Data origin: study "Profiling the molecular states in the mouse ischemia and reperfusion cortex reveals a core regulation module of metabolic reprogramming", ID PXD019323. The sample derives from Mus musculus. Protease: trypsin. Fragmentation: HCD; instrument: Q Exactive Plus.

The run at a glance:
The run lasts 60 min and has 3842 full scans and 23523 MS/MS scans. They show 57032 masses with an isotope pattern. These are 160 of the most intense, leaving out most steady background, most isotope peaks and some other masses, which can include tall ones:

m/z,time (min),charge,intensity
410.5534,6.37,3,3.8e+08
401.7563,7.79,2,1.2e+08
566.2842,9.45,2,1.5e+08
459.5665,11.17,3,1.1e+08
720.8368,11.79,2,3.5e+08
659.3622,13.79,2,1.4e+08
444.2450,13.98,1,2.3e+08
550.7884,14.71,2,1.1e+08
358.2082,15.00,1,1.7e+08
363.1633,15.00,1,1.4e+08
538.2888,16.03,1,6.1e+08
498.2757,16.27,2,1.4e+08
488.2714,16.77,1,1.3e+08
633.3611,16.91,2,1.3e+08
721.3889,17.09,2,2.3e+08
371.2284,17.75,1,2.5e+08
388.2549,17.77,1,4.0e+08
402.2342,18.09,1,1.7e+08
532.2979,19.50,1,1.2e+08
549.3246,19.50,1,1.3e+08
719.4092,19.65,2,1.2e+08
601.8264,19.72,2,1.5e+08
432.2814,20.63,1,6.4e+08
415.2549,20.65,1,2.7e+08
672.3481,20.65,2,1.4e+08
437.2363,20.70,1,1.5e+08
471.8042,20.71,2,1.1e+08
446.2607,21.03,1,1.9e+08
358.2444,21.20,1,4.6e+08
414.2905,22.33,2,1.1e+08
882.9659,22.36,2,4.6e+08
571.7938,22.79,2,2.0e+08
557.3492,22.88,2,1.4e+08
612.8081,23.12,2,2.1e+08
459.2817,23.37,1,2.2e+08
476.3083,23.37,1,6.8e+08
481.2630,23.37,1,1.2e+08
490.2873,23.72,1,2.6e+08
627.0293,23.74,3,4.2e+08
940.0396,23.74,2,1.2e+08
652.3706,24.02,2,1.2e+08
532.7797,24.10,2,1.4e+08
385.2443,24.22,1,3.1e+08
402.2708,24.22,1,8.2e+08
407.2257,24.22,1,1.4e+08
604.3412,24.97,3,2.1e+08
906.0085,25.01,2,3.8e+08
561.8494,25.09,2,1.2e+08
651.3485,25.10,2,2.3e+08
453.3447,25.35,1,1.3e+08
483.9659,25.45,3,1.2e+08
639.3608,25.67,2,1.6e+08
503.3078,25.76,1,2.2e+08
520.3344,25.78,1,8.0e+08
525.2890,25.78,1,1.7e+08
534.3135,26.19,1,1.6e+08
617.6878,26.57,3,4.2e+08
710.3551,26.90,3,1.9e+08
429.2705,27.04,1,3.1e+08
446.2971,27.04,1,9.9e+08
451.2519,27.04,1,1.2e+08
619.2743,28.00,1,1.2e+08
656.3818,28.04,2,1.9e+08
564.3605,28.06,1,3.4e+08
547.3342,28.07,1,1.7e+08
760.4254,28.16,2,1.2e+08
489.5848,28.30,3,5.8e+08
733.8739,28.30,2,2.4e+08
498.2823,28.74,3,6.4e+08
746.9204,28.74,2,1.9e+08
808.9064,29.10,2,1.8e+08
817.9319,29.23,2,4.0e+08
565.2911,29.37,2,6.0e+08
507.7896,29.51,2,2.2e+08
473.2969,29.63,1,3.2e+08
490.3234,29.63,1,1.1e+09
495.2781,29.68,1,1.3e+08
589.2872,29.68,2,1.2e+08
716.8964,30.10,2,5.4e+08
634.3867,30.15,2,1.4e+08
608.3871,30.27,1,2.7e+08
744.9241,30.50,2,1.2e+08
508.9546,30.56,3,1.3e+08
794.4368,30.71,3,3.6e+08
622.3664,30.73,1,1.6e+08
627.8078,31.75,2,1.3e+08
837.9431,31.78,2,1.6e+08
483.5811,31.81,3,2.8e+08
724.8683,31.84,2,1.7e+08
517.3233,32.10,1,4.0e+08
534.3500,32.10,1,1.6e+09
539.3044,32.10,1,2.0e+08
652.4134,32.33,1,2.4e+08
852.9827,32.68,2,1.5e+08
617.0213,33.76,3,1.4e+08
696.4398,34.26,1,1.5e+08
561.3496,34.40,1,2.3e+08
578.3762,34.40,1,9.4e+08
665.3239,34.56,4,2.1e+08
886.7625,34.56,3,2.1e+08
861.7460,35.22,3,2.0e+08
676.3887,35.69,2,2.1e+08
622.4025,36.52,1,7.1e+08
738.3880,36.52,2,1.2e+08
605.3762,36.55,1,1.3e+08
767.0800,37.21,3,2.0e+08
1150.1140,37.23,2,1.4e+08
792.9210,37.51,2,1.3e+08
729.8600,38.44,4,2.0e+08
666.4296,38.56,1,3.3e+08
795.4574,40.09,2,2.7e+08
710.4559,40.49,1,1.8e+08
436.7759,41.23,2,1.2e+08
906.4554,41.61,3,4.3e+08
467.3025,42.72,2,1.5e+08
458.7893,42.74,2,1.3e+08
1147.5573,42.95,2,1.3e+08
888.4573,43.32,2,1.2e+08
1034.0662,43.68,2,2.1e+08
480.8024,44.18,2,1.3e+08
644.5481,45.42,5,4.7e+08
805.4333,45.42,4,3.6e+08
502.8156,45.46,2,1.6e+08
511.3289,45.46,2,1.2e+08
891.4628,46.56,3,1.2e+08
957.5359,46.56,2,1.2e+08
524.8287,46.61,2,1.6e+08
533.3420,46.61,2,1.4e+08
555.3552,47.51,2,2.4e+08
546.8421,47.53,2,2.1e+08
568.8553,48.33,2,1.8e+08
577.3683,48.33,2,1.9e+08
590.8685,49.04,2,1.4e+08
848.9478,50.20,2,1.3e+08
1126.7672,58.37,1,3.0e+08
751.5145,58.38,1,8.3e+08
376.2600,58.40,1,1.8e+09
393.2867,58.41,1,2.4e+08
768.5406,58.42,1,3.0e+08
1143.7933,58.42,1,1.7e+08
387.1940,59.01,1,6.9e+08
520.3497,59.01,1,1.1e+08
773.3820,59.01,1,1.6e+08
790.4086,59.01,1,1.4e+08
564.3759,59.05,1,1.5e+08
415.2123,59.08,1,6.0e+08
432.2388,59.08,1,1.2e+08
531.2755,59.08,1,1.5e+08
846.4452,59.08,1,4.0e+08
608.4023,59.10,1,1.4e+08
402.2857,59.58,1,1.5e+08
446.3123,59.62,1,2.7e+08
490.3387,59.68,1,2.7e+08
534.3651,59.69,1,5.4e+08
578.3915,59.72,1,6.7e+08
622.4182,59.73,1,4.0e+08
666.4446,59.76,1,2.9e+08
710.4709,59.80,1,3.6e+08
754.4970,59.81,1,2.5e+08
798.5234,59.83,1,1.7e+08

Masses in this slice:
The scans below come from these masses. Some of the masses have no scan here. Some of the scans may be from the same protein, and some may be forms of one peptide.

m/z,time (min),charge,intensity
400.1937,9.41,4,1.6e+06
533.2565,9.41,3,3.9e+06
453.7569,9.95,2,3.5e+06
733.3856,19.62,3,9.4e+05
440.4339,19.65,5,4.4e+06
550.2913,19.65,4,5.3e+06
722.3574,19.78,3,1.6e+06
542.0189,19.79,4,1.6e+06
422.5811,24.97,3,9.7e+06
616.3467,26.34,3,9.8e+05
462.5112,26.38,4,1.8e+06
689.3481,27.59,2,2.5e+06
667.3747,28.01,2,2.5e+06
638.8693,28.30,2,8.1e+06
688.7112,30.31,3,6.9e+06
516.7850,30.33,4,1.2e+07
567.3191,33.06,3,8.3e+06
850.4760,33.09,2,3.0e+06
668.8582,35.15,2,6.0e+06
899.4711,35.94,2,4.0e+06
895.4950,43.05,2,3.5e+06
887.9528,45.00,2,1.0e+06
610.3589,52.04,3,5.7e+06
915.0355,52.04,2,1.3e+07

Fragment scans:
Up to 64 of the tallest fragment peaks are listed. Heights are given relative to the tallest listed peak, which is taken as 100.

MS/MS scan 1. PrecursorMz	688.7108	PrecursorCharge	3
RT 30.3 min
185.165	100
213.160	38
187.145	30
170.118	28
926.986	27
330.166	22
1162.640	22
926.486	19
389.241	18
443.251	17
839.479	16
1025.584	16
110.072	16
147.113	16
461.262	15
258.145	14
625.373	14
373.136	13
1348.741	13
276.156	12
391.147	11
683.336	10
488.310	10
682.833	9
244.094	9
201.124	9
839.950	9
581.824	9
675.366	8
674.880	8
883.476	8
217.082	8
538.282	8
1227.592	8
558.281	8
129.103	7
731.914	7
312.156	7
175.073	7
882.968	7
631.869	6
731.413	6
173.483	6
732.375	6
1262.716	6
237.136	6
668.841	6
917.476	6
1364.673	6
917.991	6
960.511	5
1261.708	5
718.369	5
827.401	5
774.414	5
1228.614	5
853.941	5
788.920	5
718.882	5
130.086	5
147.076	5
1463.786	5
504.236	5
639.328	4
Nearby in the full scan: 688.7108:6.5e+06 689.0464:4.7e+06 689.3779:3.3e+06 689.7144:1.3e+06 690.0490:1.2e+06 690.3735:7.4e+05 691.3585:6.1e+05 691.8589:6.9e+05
Proposed peptide: VLSSSEISVHWK[hydroxyisobutyryl]HVLEK
Confidence: probable
Source protein: Contactin-1 (Cntn1, P12960)
Fragment ions: y1 (147.113), y2 (276.156), y3 (389.241), y4 (488.310), y5 (625.373), y7 (1025.584), y8 (1162.640), y8 2+ (581.824), y9 (1261.708), y10 (1348.741), y10 2+ (674.880), y11 2+ (731.413), y14 2+ (882.968), y15 2+ (926.486), b2 (213.160), b13 2+ (788.920), y1-H2O (129.103), y1-NH3 (130.086), y2-H2O (258.145), y15-H2O 2+ (917.476), a2 (185.165), int. SS-CO (147.076), int. SS (175.073), int. LS (201.124), int. SE (217.082), int. VH (237.136), int. SEI-H2O (312.156), int. SEI (330.166), int. SSSE (391.147), int. HWK[hydroxyisobutyryl] (538.282), immonium H (110.072), y11 2+ iso1 (731.914), y14 2+ iso1 (883.476), y15 2+ iso1 (926.986), y9 iso1 (1262.716)

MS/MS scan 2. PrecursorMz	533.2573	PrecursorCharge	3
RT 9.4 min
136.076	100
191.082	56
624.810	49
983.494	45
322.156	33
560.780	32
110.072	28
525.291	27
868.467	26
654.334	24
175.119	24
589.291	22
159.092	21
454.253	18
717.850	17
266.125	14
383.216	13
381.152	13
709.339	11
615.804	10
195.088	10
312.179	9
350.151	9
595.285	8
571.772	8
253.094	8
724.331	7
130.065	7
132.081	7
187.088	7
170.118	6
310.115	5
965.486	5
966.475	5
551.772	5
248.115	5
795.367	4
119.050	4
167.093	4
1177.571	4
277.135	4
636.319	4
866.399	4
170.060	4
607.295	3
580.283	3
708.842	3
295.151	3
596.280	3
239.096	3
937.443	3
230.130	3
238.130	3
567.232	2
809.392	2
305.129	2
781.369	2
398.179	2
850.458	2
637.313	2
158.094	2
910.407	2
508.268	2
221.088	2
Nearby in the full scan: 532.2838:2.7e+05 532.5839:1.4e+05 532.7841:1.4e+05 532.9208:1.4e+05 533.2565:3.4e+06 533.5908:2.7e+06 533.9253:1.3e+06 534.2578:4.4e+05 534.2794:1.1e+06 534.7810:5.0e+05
Proposed peptide: YWAGHDK[hydroxyisobutyryl]EAAAHR
Confidence: probable
Source protein: Contactin-1 (Cntn1, P12960)
Fragment ions: y1 (175.119), y2 (312.179), y3 (383.216), y4 (454.253), y5 (525.291), y6 (654.334), y7 (868.467), y8 (983.494), y9 2+ (560.780), y10 (1177.571), y10 2+ (589.291), y11 2+ (624.810), y12 2+ (717.850), b2 (350.151), y1-NH3 (158.094), y2-NH3 (295.151), y5-NH3 (508.268), y6-H2O (636.319), y6-NH3 (637.313), y7-H2O (850.458), y8-H2O (965.486), y8-NH3 (966.475), y9-H2O 2+ (551.772), y10-H2O 2+ (580.283), y11-H2O 2+ (615.804), y12-H2O 2+ (708.842), y12-NH3 2+ (709.339), a2 (322.156), int. GH-CO (167.093), int. GH (195.088), int. HD (253.094), int. AGH (266.125), int. GHD (310.115), int. AGHD (381.152), immonium H (110.072), immonium Y (136.076), immonium W (159.092)

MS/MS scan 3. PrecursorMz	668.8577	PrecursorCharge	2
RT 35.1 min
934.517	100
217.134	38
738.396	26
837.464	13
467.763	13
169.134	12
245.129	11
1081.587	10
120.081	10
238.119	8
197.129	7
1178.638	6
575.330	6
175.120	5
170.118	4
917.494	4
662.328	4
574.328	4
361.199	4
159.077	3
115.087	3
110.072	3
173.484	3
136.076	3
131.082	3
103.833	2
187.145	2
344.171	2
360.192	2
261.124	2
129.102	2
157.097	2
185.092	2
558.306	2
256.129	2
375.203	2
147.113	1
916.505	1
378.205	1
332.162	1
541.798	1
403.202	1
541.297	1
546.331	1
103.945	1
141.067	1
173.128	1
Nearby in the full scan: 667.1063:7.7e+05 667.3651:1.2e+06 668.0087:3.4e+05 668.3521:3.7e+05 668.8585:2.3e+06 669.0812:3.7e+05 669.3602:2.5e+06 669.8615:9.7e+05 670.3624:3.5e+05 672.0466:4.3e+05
Proposed peptide: ASPFPVYK[hydroxyisobutyryl]WR
Confidence: probable
Source protein: Contactin-1 (Cntn1, P12960)
Fragment ions: y1 (175.120), y2 (361.199), y3 (575.330), y4 (738.396), y5 (837.464), y6 (934.517), y6 2+ (467.763), y7 (1081.587), y7 2+ (541.297), y8 (1178.638), b2 (159.077), b3 (256.129), b4 (403.202), y2-NH3 (344.171), y3-NH3 (558.306), y6-NH3 (917.494), b2-H2O (141.067), b3-H2O (238.119), a2 (131.082), a4 (375.203), int. SP-CO (157.097), int. PV-CO (169.134), int. SP (185.092), int. PV (197.129), int. PF-CO (217.134), int. PF (245.129), int. SPF (332.162), int. PVY (360.192), int. YK[hydroxyisobutyryl] (378.205), int. PVYK[hydroxyisobutyryl] (574.328), immonium F (120.081), immonium Y (136.076), y7 2+ iso1 (541.798)

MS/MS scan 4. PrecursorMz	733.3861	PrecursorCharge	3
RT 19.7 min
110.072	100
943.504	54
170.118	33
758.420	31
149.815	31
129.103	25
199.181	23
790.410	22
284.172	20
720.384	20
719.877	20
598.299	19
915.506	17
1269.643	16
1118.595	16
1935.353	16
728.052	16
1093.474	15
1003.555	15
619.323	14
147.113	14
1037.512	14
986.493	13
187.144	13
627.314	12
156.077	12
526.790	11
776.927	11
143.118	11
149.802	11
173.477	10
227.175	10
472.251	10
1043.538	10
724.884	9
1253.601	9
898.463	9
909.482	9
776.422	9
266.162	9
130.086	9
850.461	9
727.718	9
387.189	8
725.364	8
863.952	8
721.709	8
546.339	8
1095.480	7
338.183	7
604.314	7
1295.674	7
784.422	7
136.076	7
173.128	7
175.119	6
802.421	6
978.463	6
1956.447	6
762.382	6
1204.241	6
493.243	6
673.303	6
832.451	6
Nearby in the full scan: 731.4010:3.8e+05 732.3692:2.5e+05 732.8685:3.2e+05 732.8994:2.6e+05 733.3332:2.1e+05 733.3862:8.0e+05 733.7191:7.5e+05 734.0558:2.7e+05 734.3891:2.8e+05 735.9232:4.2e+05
Proposed peptide: ILYRPDGQHDGK[hydroxyisobutyryl]LFSTHK
Confidence: probable
Source protein: Contactin-1 (Cntn1, P12960)
Fragment ions: y1 (147.113), y2 (284.172), y4 (472.251), y5 (619.323), y8 (1003.555), y9 (1118.595), y16 2+ (986.493), b2 (227.175), b4 (546.339), b6 (758.420), b8 (943.504), b10 2+ (598.299), b13 2+ (790.410), b14 2+ (863.952), y1-H2O (129.103), y1-NH3 (130.086), y2-H2O (266.162), b12-NH3 2+ (725.364), b15-H2O 2+ (898.463), a2 (199.181), a8 (915.506), p-NH3 3+ (727.718), int. DGK[hydroxyisobutyryl] (387.189), immonium H (110.072), immonium Y (136.076), p-NH3 3+ iso1 (728.052)

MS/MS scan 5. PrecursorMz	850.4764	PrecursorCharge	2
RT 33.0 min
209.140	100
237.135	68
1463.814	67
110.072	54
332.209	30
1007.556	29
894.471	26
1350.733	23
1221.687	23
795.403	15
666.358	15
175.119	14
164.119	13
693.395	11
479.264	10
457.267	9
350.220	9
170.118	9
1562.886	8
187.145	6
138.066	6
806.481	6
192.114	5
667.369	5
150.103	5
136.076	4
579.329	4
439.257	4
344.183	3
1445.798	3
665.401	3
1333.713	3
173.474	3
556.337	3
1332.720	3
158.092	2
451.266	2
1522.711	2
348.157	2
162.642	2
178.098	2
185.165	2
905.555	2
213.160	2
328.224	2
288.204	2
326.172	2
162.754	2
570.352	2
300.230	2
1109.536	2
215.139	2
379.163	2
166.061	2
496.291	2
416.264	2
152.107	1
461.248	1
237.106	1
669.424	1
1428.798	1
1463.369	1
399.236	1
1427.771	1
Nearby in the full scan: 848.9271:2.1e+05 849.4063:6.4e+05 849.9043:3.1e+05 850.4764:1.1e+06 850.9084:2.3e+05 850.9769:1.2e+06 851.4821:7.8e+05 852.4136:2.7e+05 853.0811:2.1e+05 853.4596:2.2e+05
Proposed peptide: HVLEK[hydroxyisobutyryl]IVESYQIR
Confidence: probable
Source protein: Contactin-1 (Cntn1, P12960)
Fragment ions: y1 (175.119), y2 (288.204), y3 (416.264), y4 (579.329), y5 (666.358), y6 (795.403), y7 (894.471), y8 (1007.556), y9 (1221.687), y10 (1350.733), y11 (1463.814), y12 (1562.886), b2 (237.135), b3 (350.220), b4 (479.264), b5 (693.395), b6 (806.481), b7 (905.555), y1-NH3 (158.092), y3-NH3 (399.236), y10-H2O (1332.720), y10-NH3 (1333.713), y11-H2O (1445.798), b3-H2O (332.209), b4-H2O (461.248), a2 (209.140), a4 (451.266), a5 (665.401), int. VL-CO (185.165), int. VL (213.160), int. K[hydroxyisobutyryl]I-CO (300.230), int. EK[hydroxyisobutyryl]-H2O (326.172), int. K[hydroxyisobutyryl]I (328.224), int. EK[hydroxyisobutyryl] (344.183), int. SYQ (379.163), int. LEK[hydroxyisobutyryl]-H2O (439.257), int. LEK[hydroxyisobutyryl] (457.267), int. VLEK[hydroxyisobutyryl] (556.337), int. LEK[hydroxyisobutyryl]I (570.352), immonium H (110.072), immonium Y (136.076)

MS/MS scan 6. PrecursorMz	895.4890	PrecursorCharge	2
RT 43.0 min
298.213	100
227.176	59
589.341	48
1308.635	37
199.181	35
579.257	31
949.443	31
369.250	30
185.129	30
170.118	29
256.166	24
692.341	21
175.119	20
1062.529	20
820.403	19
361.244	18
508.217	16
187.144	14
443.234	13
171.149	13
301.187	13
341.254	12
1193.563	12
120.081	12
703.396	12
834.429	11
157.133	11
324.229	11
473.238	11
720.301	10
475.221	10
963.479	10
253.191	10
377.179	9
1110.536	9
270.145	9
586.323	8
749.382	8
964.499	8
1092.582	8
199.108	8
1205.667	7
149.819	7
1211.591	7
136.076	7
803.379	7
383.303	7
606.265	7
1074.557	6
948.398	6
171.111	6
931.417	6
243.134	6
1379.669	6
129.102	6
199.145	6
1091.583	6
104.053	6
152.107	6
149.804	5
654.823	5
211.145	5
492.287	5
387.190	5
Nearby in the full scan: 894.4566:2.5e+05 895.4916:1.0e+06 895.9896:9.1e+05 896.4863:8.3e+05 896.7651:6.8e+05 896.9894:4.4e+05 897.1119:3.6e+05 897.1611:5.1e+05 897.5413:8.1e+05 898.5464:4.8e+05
Proposed peptide: ILALAPTFEMNPMK[hydroxyisobutyryl]K
Confidence: probable
Source protein: Contactin-1 (Cntn1, P12960)
Fragment ions: y2 (361.244), y3 (492.287), y4 (589.341), y6 (834.429), y7 (963.479), y8 (1110.536), y9 (1211.591), y10 (1308.635), y10 2+ (654.823), y11 (1379.669), b2 (227.176), b3 (298.213), y1-H2O (129.102), y7-H2O 2+ (473.238), y9-H2O (1193.563), a2 (199.181), int. LA-CO (157.133), int. LA (185.129), int. PT (199.108), int. ALA (256.166), int. APT (270.145), int. LALA (369.250), int. PMK[hydroxyisobutyryl] (443.234), int. PTFE (475.221), int. PTFEM (606.265), int. PTFEMN (720.301), immonium M (104.053), immonium F (120.081)

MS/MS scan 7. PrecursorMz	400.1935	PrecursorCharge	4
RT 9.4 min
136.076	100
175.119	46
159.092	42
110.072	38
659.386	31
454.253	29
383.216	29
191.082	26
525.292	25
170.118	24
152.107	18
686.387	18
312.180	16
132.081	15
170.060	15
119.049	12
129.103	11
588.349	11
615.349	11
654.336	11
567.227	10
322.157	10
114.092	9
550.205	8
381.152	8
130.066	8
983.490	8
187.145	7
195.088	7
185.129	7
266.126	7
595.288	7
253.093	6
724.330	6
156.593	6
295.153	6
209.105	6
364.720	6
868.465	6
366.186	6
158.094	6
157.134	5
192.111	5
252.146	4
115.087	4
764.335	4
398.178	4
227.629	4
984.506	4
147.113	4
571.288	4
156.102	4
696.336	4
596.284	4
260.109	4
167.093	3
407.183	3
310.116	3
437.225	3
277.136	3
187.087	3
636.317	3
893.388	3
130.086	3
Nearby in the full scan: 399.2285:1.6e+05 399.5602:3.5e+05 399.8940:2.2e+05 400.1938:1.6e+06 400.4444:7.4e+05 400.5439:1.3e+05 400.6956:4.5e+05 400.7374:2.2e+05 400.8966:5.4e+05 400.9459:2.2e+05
Same neutral mass as scan 2, in a different charge state and at about the same time. Shared peaks include that scan's y1, y2, y3, y4, y5, y6, y7 and y8.
Proposed peptide: YWAGHDK[hydroxyisobutyryl]EAAAHR
Confidence: probable
Source protein: Contactin-1 (Cntn1, P12960)
Fragment ions: y1 (175.119), y2 (312.180), y2 2+ (156.593), y3 (383.216), y3 2+ (192.111), y4 (454.253), y4 2+ (227.629), y5 (525.292), y6 (654.336), y7 (868.465), y8 (983.490), y1-NH3 (158.094), y2-NH3 (295.153), y3-NH3 (366.186), y4-NH3 (437.225), y6-H2O (636.317), a2 (322.157), int. GH-CO (167.093), int. GH (195.088), int. AH (209.105), int. HD (253.093), int. AGH (266.126), int. GHD (310.116), int. AGHD (381.152), immonium H (110.072), immonium Y (136.076), immonium W (159.092)

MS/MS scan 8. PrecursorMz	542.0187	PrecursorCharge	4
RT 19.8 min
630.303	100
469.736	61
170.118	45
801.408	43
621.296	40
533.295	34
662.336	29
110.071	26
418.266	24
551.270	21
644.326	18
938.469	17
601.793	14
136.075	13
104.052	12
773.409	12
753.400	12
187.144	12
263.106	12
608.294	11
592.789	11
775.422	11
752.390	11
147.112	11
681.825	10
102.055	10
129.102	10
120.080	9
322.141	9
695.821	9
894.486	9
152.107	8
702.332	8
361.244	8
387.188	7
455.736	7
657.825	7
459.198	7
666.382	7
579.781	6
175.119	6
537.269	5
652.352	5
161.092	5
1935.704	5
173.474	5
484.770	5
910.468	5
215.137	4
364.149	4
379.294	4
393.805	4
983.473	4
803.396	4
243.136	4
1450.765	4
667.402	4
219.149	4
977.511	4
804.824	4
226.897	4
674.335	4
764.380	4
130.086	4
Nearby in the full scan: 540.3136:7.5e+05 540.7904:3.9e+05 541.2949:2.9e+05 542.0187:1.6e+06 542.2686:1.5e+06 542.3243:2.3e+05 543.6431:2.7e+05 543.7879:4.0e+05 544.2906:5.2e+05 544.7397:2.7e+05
Proposed peptide: RGQTC[Carbamidomethyl]VVHYTGMLEDGK[hydroxyisobutyryl]K
Confidence: probable
Source protein: Peptidyl-prolyl cis-trans isomerase FKBP1A (Fkbp1a, P26883)
Fragment ions: y1 (147.112), y2 (361.244), y3 (418.266), y4 (533.295), y5 (662.336), y6 (775.422), b6 (702.332), b7 (801.408), b8 (938.469), b8 2+ (469.736), b9 2+ (551.270), b10 2+ (601.793), b11 2+ (630.303), b12 2+ (695.821), y1-H2O (129.102), y1-NH3 (130.086), y5-H2O (644.326), b10-H2O 2+ (592.789), b11-H2O 2+ (621.296), a7 (773.409), a8 (910.468), int. LE-CO (215.137), int. LE (243.136), int. YTG (322.141), int. DGK[hydroxyisobutyryl] (387.188), int. HYTG (459.198), immonium E (102.055), immonium M (104.052), immonium H (110.071), immonium Y (136.075)

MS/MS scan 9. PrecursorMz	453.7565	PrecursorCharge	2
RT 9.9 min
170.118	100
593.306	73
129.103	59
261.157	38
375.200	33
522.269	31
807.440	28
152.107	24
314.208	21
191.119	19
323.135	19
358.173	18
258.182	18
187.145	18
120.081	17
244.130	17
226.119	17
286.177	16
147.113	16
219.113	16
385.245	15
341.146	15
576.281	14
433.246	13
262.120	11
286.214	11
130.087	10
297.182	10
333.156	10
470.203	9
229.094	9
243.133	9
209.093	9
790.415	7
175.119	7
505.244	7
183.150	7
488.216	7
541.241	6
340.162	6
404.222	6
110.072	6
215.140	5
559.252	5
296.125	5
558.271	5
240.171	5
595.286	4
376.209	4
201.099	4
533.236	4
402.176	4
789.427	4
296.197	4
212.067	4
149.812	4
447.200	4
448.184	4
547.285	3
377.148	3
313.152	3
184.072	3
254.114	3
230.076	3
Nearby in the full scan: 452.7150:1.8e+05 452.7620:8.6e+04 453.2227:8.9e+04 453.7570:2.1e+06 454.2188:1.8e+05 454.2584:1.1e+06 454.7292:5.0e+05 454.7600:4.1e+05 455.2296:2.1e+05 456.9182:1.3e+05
Proposed peptide: VK[hydroxyisobutyryl]AFNNK
Confidence: probable
Source protein: Contactin-1 (Cntn1, P12960)
Fragment ions: y1 (147.113), y2 (261.157), y3 (375.200), y4 (522.269), y5 (593.306), y6 (807.440), y6 2+ (404.222), b2 (314.208), b3 (385.245), y1-H2O (129.103), y1-NH3 (130.087), y2-NH3 (244.130), y3-NH3 (358.173), y4-NH3 (505.244), y5-NH3 (576.281), y6-NH3 (790.415), b2-H2O (296.197), b2-NH3 (297.182), a2 (286.214), int. AF-CO (191.119), int. NN-CO (201.099), int. AF (219.113), int. NN (229.094), int. K[hydroxyisobutyryl]A-CO (258.182), int. FN (262.120), int. K[hydroxyisobutyryl]A (286.177), int. AFN (333.156), int. K[hydroxyisobutyryl]AF (433.246), int. AFNN (447.200), int. K[hydroxyisobutyryl]AFN (547.285), immonium F (120.081)

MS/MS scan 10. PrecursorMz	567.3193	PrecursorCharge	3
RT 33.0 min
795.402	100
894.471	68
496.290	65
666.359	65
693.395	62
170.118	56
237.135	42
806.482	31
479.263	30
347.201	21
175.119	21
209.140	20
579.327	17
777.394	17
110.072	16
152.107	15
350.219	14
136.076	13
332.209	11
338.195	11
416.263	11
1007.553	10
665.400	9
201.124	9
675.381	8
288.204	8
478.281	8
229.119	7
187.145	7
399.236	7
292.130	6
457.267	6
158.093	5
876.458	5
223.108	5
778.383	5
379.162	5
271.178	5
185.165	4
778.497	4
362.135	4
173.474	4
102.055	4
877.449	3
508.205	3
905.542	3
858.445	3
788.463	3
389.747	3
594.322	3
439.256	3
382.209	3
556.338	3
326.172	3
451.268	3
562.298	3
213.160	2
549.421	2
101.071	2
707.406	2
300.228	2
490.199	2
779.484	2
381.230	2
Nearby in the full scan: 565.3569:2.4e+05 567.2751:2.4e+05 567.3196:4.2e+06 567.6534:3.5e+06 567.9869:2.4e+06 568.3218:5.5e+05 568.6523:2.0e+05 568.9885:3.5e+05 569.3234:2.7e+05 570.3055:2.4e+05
The same neutral mass as scan 5, at another charge and at about the same time. Shared peaks include scan 5's y1, y2, y3, y4, y5, y6, y7 and y8.
Proposed peptide: HVLEK[hydroxyisobutyryl]IVESYQIR
Confidence: probable
Source protein: Contactin-1 (Cntn1, P12960)
Fragment ions: y1 (175.119), y2 (288.204), y3 (416.263), y4 (579.327), y5 (666.359), y6 (795.402), y7 (894.471), y8 (1007.553), b2 (237.135), b3 (350.219), b4 (479.263), b5 (693.395), b5 2+ (347.201), b6 (806.482), b7 (905.542), y1-NH3 (158.093), y2-NH3 (271.178), y3-NH3 (399.236), y4-NH3 (562.298), y6-H2O (777.394), y6-NH3 (778.383), y7-H2O (876.458), y7-NH3 (877.449), b3-H2O (332.209), b5-H2O (675.381), b5-H2O 2+ (338.195), b6-H2O (788.463), a2 (209.140), a4 (451.268), a5 (665.400), int. VL-CO (185.165), int. VE-CO (201.124), int. VL (213.160), int. VE (229.119), int. YQ (292.130), int. SYQ (379.162), int. LEK[hydroxyisobutyryl]-H2O (439.256), int. LEK[hydroxyisobutyryl] (457.267), int. ESYQ (508.205), int. VLEK[hydroxyisobutyryl] (556.338), immonium Q (101.071), immonium E (102.055), immonium H (110.072), immonium Y (136.076)

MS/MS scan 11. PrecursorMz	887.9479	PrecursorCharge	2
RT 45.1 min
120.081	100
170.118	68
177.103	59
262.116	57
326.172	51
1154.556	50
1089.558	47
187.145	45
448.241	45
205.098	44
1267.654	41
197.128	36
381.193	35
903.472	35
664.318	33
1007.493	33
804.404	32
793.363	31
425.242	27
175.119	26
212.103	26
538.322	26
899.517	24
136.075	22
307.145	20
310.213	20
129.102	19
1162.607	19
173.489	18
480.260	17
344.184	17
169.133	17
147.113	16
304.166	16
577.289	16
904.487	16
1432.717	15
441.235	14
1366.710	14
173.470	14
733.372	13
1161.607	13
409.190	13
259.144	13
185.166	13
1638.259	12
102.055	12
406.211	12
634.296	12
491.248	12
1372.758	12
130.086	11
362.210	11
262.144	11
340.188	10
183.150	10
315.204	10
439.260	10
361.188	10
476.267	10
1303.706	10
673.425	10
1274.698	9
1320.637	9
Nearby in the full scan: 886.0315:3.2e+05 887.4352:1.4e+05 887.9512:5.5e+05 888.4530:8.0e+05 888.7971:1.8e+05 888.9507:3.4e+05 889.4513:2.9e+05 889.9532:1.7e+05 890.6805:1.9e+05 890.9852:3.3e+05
Proposed peptide: GFGFVLFK[hydroxyisobutyryl]ESESVDK
Confidence: probable
Source protein: Heterogeneous nuclear ribonucleoprotein D0 (Hnrnpd, Q60668)
Fragment ions: y1 (147.113), y2 (262.144), y4 (448.241), y5 (577.289), y6 (664.318), y7 (793.363), y8 (1007.493), y9 (1154.556), y10 (1267.654), y11 (1366.710), b2 (205.098), b3 (262.116), b4 (409.190), y1-H2O (129.102), y1-NH3 (130.086), y3-NH3 (344.184), a2 (177.103), a4 (381.193), int. GFV (304.166), int. FK[hydroxyisobutyryl]E (491.248), immonium E (102.055), immonium F (120.081)

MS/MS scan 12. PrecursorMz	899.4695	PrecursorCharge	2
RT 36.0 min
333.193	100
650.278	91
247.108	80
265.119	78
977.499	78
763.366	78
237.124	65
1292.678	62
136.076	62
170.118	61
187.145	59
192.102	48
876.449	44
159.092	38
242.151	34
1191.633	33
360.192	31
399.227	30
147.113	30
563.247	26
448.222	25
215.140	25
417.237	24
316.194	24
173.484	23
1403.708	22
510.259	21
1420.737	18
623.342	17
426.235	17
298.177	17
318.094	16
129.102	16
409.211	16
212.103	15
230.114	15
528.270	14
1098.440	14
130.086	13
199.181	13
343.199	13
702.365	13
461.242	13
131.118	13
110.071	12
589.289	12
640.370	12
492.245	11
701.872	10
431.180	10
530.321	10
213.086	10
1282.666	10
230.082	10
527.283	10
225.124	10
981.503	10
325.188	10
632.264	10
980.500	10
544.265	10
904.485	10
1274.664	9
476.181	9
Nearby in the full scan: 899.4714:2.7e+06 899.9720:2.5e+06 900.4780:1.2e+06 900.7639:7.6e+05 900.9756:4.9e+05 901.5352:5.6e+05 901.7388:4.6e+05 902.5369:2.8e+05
Proposed peptide: YTIQTK[hydroxyisobutyryl]TILSDDWK
Confidence: probable
Source protein: Contactin-1 (Cntn1, P12960)
Fragment ions: y1 (147.113), y2 (333.193), y3 (448.222), y4 (563.247), y5 (650.278), y6 (763.366), y7 (876.449), y8 (977.499), y9 (1191.633), y10 (1292.678), y11 (1420.737), b2 (265.119), y1-H2O (129.102), y1-NH3 (130.086), y5-H2O (632.264), y10-H2O (1274.664), y11-NH3 (1403.708), y11-H2O 2+ (701.872), y11-NH3 2+ (702.365), b2-H2O (247.108), b3-H2O (360.192), b7-H2O (904.485), a2 (237.124), int. TI-CO (187.145), int. QT-H2O (212.103), int. TI (215.140), int. QT (230.114), int. IQ (242.151), int. SDD (318.094), int. TIQ-H2O (325.188), int. TIQ (343.199), int. TK[hydroxyisobutyryl]T-H2O (399.227), int. TK[hydroxyisobutyryl]T (417.237), int. LSDD (431.180), int. TK[hydroxyisobutyryl]TI (530.321), immonium Y (136.076), immonium W (159.092)

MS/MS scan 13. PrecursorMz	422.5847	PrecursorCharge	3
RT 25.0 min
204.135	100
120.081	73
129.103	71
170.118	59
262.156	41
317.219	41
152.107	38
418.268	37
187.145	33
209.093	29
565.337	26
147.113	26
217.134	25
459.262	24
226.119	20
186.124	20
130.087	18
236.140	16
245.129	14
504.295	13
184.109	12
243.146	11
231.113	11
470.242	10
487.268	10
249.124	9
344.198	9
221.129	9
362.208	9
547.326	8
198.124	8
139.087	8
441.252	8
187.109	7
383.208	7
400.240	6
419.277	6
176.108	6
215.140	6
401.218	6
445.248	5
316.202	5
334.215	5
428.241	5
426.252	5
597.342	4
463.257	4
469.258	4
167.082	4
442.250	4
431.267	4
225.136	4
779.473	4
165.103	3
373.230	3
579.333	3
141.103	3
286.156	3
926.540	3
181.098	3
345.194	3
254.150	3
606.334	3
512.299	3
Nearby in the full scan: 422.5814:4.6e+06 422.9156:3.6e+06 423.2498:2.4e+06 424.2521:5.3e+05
Proposed peptide: NKPFK[hydroxyisobutyryl]FTLGK
Confidence: probable
Source protein: Peptidyl-prolyl cis-trans isomerase FKBP1A (Fkbp1a, P26883)
Fragment ions: y1 (147.113), y2 (204.135), y3 (317.219), y4 (418.268), y5 (565.337), y6 (779.473), y7 (926.540), y8 2+ (512.299), b2 (243.146), b4 (487.268), y1-H2O (129.103), y1-NH3 (130.087), y2-H2O (186.124), y2-NH3 (187.109), y5-H2O (547.326), b2-H2O (225.136), b2-NH3 (226.119), b4-H2O (469.258), b4-NH3 (470.242), int. TL-CO (187.145), int. TL (215.140), int. PF-CO (217.134), int. FT-CO (221.129), int. FT-H2O (231.113), int. PF (245.129), int. FT (249.124), int. FK[hydroxyisobutyryl]-CO (334.215), int. FK[hydroxyisobutyryl] (362.208), int. K[hydroxyisobutyryl]FT-H2O (445.248), int. PFK[hydroxyisobutyryl] (459.262), int. K[hydroxyisobutyryl]FT (463.257), int. PFK[hydroxyisobutyryl]F (606.334), immonium F (120.081)

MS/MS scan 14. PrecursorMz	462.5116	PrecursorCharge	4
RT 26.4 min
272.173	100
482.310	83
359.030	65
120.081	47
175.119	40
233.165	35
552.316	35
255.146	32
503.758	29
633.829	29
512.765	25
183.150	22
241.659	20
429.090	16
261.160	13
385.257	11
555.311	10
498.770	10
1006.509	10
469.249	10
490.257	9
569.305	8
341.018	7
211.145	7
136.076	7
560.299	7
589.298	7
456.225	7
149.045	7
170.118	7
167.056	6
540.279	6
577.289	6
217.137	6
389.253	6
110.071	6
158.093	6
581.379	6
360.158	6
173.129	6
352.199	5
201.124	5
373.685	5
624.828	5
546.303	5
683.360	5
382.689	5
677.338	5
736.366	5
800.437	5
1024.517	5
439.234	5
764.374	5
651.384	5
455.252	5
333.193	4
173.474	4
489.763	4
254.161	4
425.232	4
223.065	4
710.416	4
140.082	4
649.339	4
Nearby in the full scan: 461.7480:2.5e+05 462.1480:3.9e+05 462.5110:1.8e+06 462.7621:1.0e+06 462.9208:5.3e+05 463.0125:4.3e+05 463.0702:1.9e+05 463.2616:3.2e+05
Proposed peptide: LFSTHK[hydroxyisobutyryl]HSIEVPIPR
Confidence: probable
Source protein: Contactin-1 (Cntn1, P12960)
Fragment ions: y1 (175.119), y2 (272.173), y3 (385.257), y4 (482.310), y4 2+ (241.659), y5 (581.379), y6 (710.416), b2 (261.160), b6 (800.437), b7 2+ (469.249), b8 (1024.517), b8 2+ (512.765), b9 2+ (569.305), b10 2+ (633.829), b11 2+ (683.360), y1-NH3 (158.093), y2-H2O (254.161), y2-NH3 (255.146), b8-H2O (1006.509), b8-H2O 2+ (503.758), b9-H2O 2+ (560.299), b10-H2O 2+ (624.828), a2 (233.165), int. SI-CO (173.129), int. PI-CO (183.150), int. SI (201.124), int. PI (211.145), int. HK[hydroxyisobutyryl] (352.199), int. K[hydroxyisobutyryl]HS (439.234), int. STHK[hydroxyisobutyryl] (540.279), int. K[hydroxyisobutyryl]HSI (552.316), immonium H (110.071), immonium F (120.081)

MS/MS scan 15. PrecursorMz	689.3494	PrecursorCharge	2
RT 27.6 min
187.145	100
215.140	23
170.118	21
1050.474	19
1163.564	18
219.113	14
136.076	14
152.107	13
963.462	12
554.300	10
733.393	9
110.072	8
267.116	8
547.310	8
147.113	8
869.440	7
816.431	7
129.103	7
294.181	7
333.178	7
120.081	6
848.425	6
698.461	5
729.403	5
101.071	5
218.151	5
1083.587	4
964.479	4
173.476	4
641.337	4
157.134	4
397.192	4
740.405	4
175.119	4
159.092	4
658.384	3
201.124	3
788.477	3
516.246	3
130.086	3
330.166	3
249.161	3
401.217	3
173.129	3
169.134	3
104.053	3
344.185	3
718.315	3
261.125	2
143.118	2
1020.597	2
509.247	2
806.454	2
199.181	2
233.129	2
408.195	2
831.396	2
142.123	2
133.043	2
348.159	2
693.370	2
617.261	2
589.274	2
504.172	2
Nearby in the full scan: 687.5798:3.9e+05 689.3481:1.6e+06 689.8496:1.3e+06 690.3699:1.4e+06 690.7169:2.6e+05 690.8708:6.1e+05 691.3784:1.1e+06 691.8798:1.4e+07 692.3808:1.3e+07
Proposed peptide: TILSDDWK[hydroxyisobutyryl]DAK
Confidence: probable
Source protein: Contactin-1 (Cntn1, P12960)
Fragment ions: y1 (147.113), y2 (218.151), y3 (333.178), y4 (547.310), y5 (733.393), y6 (848.425), y8 (1050.474), y9 (1163.564), b2 (215.140), b7 (831.396), y1-H2O (129.103), y1-NH3 (130.086), y2-NH3 (201.124), a2 (187.145), int. K[hydroxyisobutyryl]D (330.166), int. WK[hydroxyisobutyryl] (401.217), int. SDDW (504.172), int. DWK[hydroxyisobutyryl] (516.246), immonium W (159.092)

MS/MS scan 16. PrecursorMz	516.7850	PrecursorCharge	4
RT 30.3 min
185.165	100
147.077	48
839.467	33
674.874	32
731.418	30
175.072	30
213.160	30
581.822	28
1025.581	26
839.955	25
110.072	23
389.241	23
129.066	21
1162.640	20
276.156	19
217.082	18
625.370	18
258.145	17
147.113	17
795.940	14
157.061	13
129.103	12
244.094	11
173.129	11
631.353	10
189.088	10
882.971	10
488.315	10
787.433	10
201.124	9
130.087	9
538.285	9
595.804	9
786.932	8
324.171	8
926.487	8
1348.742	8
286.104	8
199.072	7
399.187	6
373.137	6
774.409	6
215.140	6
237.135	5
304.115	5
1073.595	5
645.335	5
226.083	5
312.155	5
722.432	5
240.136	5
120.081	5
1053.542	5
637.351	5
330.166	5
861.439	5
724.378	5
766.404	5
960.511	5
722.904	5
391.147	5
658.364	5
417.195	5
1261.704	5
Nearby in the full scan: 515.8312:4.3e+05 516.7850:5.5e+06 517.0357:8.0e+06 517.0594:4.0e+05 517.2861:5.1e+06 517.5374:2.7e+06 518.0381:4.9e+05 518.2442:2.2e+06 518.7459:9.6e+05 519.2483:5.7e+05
The same neutral mass as scan 1, in a different charge state and at about the same time. Shared peaks include that scan's y8, y8 2+, y9, y10, y10 2+, y11 2+, y14 2+ and y15 2+.
Proposed peptide: VLSSSEISVHWK[hydroxyisobutyryl]HVLEK
Confidence: probable
Source protein: Contactin-1 (Cntn1, P12960)
Fragment ions: y1 (147.113), y2 (276.156), y3 (389.241), y5 (625.370), y7 (1025.581), y8 (1162.640), y8 2+ (581.822), y9 (1261.704), y9 2+ (631.353), y10 (1348.742), y10 2+ (674.874), y11 2+ (731.418), y12 2+ (795.940), y14 2+ (882.971), y15 2+ (926.487), b2 (213.160), y1-H2O (129.103), y1-NH3 (130.087), y2-H2O (258.145), y11-NH3 2+ (722.904), y12-H2O 2+ (786.932), a2 (185.165), int. SS-CO (147.077), int. SS-H2O (157.061), int. LS-CO (173.129), int. SS (175.072), int. SE-CO (189.088), int. SE-H2O (199.072), int. LS (201.124), int. SE (217.082), int. VH (237.135), int. SSE-H2O (286.104), int. SSE (304.115), int. SEI-H2O (312.155), int. SEI (330.166), int. SSSE (391.147), int. VHWK[hydroxyisobutyryl] (637.351), immonium H (110.072), y12-H2O 2+ iso1 (787.433)

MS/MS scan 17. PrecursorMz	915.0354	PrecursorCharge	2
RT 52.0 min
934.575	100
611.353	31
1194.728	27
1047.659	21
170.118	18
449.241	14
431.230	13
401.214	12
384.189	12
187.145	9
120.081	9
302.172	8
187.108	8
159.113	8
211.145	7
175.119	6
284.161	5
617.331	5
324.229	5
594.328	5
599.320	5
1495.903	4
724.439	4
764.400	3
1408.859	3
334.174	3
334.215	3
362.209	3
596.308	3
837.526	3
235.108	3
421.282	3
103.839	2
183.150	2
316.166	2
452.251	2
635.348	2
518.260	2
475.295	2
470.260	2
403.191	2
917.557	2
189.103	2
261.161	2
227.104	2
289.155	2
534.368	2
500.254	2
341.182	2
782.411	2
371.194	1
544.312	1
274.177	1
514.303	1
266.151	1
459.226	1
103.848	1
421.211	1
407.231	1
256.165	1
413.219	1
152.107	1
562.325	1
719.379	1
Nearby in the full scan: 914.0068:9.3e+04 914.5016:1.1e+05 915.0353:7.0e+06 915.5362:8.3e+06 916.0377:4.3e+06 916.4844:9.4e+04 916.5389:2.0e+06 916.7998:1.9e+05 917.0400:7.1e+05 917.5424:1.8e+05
Proposed peptide: SVFSK[hydroxyisobutyryl]FIPLIPIPER
Confidence: probable
Source protein: Contactin-1 (Cntn1, P12960)
Fragment ions: y1 (175.119), y3 (401.214), y4 (514.303), y5 (611.353), y6 (724.439), y7 (837.526), y8 (934.575), y9 (1047.659), y10 (1194.728), y11 (1408.859), y12 (1495.903), b2 (187.108), b3 (334.174), b4 (421.211), b5 (635.348), b6 (782.411), y3-NH3 (384.189), y5-NH3 (594.328), y8-NH3 (917.557), b3-H2O (316.166), b5-H2O (617.331), b6-H2O (764.400), b9-H2O 2+ (544.312), a2 (159.113), int. IP-CO (183.150), int. IP (211.145), int. PE (227.104), int. FS (235.108), int. FI (261.161), int. SK[hydroxyisobutyryl]-CO (274.177), int. SK[hydroxyisobutyryl]-H2O (284.161), int. SK[hydroxyisobutyryl] (302.172), int. IPL (324.229), int. K[hydroxyisobutyryl]F-CO (334.215), int. K[hydroxyisobutyryl]F (362.209), int. PLIP (421.282), int. FSK[hydroxyisobutyryl]-H2O (431.230), int. FSK[hydroxyisobutyryl] (449.241), int. K[hydroxyisobutyryl]FI (475.295), int. PLIPI (534.368), int. SK[hydroxyisobutyryl]FI (562.325), int. FSK[hydroxyisobutyryl]F (596.308), immonium F (120.081)

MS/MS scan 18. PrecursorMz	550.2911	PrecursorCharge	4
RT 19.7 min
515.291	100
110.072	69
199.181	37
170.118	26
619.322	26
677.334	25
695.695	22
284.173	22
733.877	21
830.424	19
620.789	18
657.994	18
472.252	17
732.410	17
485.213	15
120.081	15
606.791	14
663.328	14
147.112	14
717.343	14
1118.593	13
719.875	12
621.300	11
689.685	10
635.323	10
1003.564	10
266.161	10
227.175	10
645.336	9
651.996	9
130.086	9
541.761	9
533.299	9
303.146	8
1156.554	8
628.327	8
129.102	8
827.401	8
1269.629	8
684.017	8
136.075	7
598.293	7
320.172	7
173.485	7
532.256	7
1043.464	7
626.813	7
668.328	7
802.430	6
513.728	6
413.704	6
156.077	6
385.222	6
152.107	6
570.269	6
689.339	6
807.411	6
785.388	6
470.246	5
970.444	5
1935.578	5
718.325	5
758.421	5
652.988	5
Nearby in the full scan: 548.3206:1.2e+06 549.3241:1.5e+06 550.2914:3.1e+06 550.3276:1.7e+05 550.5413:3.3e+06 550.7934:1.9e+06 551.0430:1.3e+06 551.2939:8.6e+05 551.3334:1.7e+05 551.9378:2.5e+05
Same neutral mass as scan 4, at another charge and at about the same time. The peaks in common include that scan's b6, b10 2+, y1, y2, y4, y5, y8 and y9.
Proposed peptide: ILYRPDGQHDGK[hydroxyisobutyryl]LFSTHK
Confidence: probable
Source protein: Contactin-1 (Cntn1, P12960)
Fragment ions: y1 (147.112), y2 (284.173), y3 (385.222), y4 (472.252), y5 (619.322), y6 (732.410), y8 (1003.564), y9 (1118.593), y10 2+ (628.327), y16 3+ (657.994), y17 3+ (695.695), b2 (227.175), b6 (758.421), b10 2+ (598.293), b11 2+ (626.813), b12 2+ (733.877), y1-H2O (129.102), y1-NH3 (130.086), y2-H2O (266.161), a2 (199.181), int. YR (320.172), int. YRPD (532.256), immonium H (110.072), immonium F (120.081), immonium Y (136.075)

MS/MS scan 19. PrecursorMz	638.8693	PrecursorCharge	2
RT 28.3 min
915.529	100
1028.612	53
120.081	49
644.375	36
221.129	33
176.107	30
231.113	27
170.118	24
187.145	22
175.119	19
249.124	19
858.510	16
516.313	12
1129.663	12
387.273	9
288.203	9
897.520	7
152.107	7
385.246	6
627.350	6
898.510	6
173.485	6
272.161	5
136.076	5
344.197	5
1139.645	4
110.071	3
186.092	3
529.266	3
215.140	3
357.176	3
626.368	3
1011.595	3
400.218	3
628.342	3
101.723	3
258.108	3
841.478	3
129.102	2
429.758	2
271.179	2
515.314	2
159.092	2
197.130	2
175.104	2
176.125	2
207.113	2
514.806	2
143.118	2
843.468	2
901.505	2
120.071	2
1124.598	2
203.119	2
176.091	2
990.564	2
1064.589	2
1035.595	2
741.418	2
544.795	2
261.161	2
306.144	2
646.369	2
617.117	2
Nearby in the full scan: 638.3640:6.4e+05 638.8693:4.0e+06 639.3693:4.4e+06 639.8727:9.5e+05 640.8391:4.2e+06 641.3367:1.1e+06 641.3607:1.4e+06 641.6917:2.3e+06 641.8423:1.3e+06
Proposed peptide: FTLGK[hydroxyisobutyryl]QEVIR
Confidence: probable
Source protein: Peptidyl-prolyl cis-trans isomerase FKBP1A (Fkbp1a, P26883)
Fragment ions: y1 (175.119), y2 (288.203), y3 (387.273), y4 (516.313), y5 (644.375), y6 (858.510), y6 2+ (429.758), y7 (915.529), y8 (1028.612), y8 2+ (514.806), y9 (1129.663), b2 (249.124), y2-NH3 (271.179), y5-H2O (626.368), y5-NH3 (627.350), y6-NH3 (841.478), y7-H2O (897.520), y7-NH3 (898.510), y8-NH3 (1011.595), b2-H2O (231.113), b3-H2O (344.197), a2 (221.129), int. TL-CO (187.145), int. TL-H2O (197.130), int. TL (215.140), int. QE (258.108), int. GK[hydroxyisobutyryl] (272.161), int. QEV (357.176), int. LGK[hydroxyisobutyryl] (385.246), int. GK[hydroxyisobutyryl]Q (400.218), int. GK[hydroxyisobutyryl]QE (529.266), immonium F (120.081), y1 iso1 (176.125)

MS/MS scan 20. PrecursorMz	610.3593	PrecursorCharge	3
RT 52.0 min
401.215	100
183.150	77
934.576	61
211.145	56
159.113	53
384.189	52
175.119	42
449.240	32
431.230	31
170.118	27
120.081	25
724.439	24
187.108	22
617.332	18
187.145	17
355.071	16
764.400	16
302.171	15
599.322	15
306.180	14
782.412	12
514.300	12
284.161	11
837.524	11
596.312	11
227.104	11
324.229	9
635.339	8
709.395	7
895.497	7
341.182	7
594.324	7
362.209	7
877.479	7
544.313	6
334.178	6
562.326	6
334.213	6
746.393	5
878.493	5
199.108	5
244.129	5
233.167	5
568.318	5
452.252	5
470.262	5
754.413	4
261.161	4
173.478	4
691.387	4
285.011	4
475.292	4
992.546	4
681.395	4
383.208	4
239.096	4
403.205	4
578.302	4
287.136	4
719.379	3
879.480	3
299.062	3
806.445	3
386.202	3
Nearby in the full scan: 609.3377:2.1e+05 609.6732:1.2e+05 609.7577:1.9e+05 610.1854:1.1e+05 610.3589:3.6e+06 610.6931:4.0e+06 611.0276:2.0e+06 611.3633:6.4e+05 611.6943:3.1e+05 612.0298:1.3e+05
The same neutral mass as scan 17, at another charge and at about the same time. Recurring here: scan 17's b5, b6, y1, y3, y4, y6, y7 and y8.
Proposed peptide: SVFSK[hydroxyisobutyryl]FIPLIPIPER
Confidence: probable
Source protein: Contactin-1 (Cntn1, P12960)
Fragment ions: y1 (175.119), y3 (401.215), y4 (514.300), y5 2+ (306.180), y6 (724.439), y7 (837.524), y8 (934.576), b2 (187.108), b3 (334.178), b5 (635.339), b6 (782.412), b7 (895.497), b8 (992.546), y2-NH3 (287.136), y3-H2O (383.208), y3-NH3 (384.189), y5-NH3 (594.324), b5-H2O (617.332), b6-H2O (764.400), b7-H2O (877.479), b9-H2O 2+ (544.313), a2 (159.113), a6 (754.413), int. IP-CO (183.150), int. PE-CO (199.108), int. IP (211.145), int. PE (227.104), int. FI-CO (233.167), int. FI (261.161), int. SK[hydroxyisobutyryl]-H2O (284.161), int. SK[hydroxyisobutyryl] (302.171), int. IPL (324.229), int. K[hydroxyisobutyryl]F-CO (334.213), int. K[hydroxyisobutyryl]F (362.209), int. FSK[hydroxyisobutyryl]-H2O (431.230), int. FSK[hydroxyisobutyryl] (449.240), int. K[hydroxyisobutyryl]FI (475.292), int. SK[hydroxyisobutyryl]FI (562.326), int. FSK[hydroxyisobutyryl]F (596.312), immonium F (120.081)

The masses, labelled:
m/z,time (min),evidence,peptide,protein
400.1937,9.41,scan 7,YWAGHDK[hydroxyisobutyryl]EAAAHR,Cntn1
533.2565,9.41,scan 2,YWAGHDK[hydroxyisobutyryl]EAAAHR,Cntn1
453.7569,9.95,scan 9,VK[hydroxyisobutyryl]AFNNK,Cntn1
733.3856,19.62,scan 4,ILYRPDGQHDGK[hydroxyisobutyryl]LFSTHK,Cntn1
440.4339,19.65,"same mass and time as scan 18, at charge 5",ILYRPDGQHDGK[hydroxyisobutyryl]LFSTHK,Cntn1
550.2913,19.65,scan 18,ILYRPDGQHDGK[hydroxyisobutyryl]LFSTHK,Cntn1
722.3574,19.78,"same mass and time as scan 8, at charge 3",RGQTC[Carbamidomethyl]VVHYTGMLEDGK[hydroxyisobutyryl]K,Fkbp1a
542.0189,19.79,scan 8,RGQTC[Carbamidomethyl]VVHYTGMLEDGK[hydroxyisobutyryl]K,Fkbp1a
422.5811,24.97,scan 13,NKPFK[hydroxyisobutyryl]FTLGK,Fkbp1a
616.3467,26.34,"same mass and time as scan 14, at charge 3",LFSTHK[hydroxyisobutyryl]HSIEVPIPR,Cntn1
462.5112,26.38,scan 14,LFSTHK[hydroxyisobutyryl]HSIEVPIPR,Cntn1
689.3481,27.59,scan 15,TILSDDWK[hydroxyisobutyryl]DAK,Cntn1
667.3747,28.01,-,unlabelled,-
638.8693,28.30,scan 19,FTLGK[hydroxyisobutyryl]QEVIR,Fkbp1a
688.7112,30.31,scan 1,VLSSSEISVHWK[hydroxyisobutyryl]HVLEK,Cntn1
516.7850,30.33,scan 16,VLSSSEISVHWK[hydroxyisobutyryl]HVLEK,Cntn1
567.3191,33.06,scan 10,HVLEK[hydroxyisobutyryl]IVESYQIR,Cntn1
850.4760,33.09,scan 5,HVLEK[hydroxyisobutyryl]IVESYQIR,Cntn1
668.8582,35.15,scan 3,ASPFPVYK[hydroxyisobutyryl]WR,Cntn1
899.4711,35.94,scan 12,YTIQTK[hydroxyisobutyryl]TILSDDWK,Cntn1
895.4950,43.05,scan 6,ILALAPTFEMNPMK[hydroxyisobutyryl]K,Cntn1
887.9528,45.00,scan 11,GFGFVLFK[hydroxyisobutyryl]ESESVDK,Hnrnpd
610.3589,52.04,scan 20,SVFSK[hydroxyisobutyryl]FIPLIPIPER,Cntn1
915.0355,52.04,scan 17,SVFSK[hydroxyisobutyryl]FIPLIPIPER,Cntn1

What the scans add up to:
- Scans 1, 2, 3, 4, 5, 6, 7, 9, 10, 12, 14, 15, 16, 17, 18 and 20: 11 peptides of Contactin-1 (Cntn1, P12960). These scans cover residues 69-78, 221-235, 408-422, 639-655, 786-792, 821-858 and 944-970 of its 1020 residues.
- Scans 8, 13 and 19: 3 peptides of Peptidyl-prolyl cis-trans isomerase FKBP1A (Fkbp1a, P26883). These scans cover residues 19-36 and 44-58 of its 108 residues.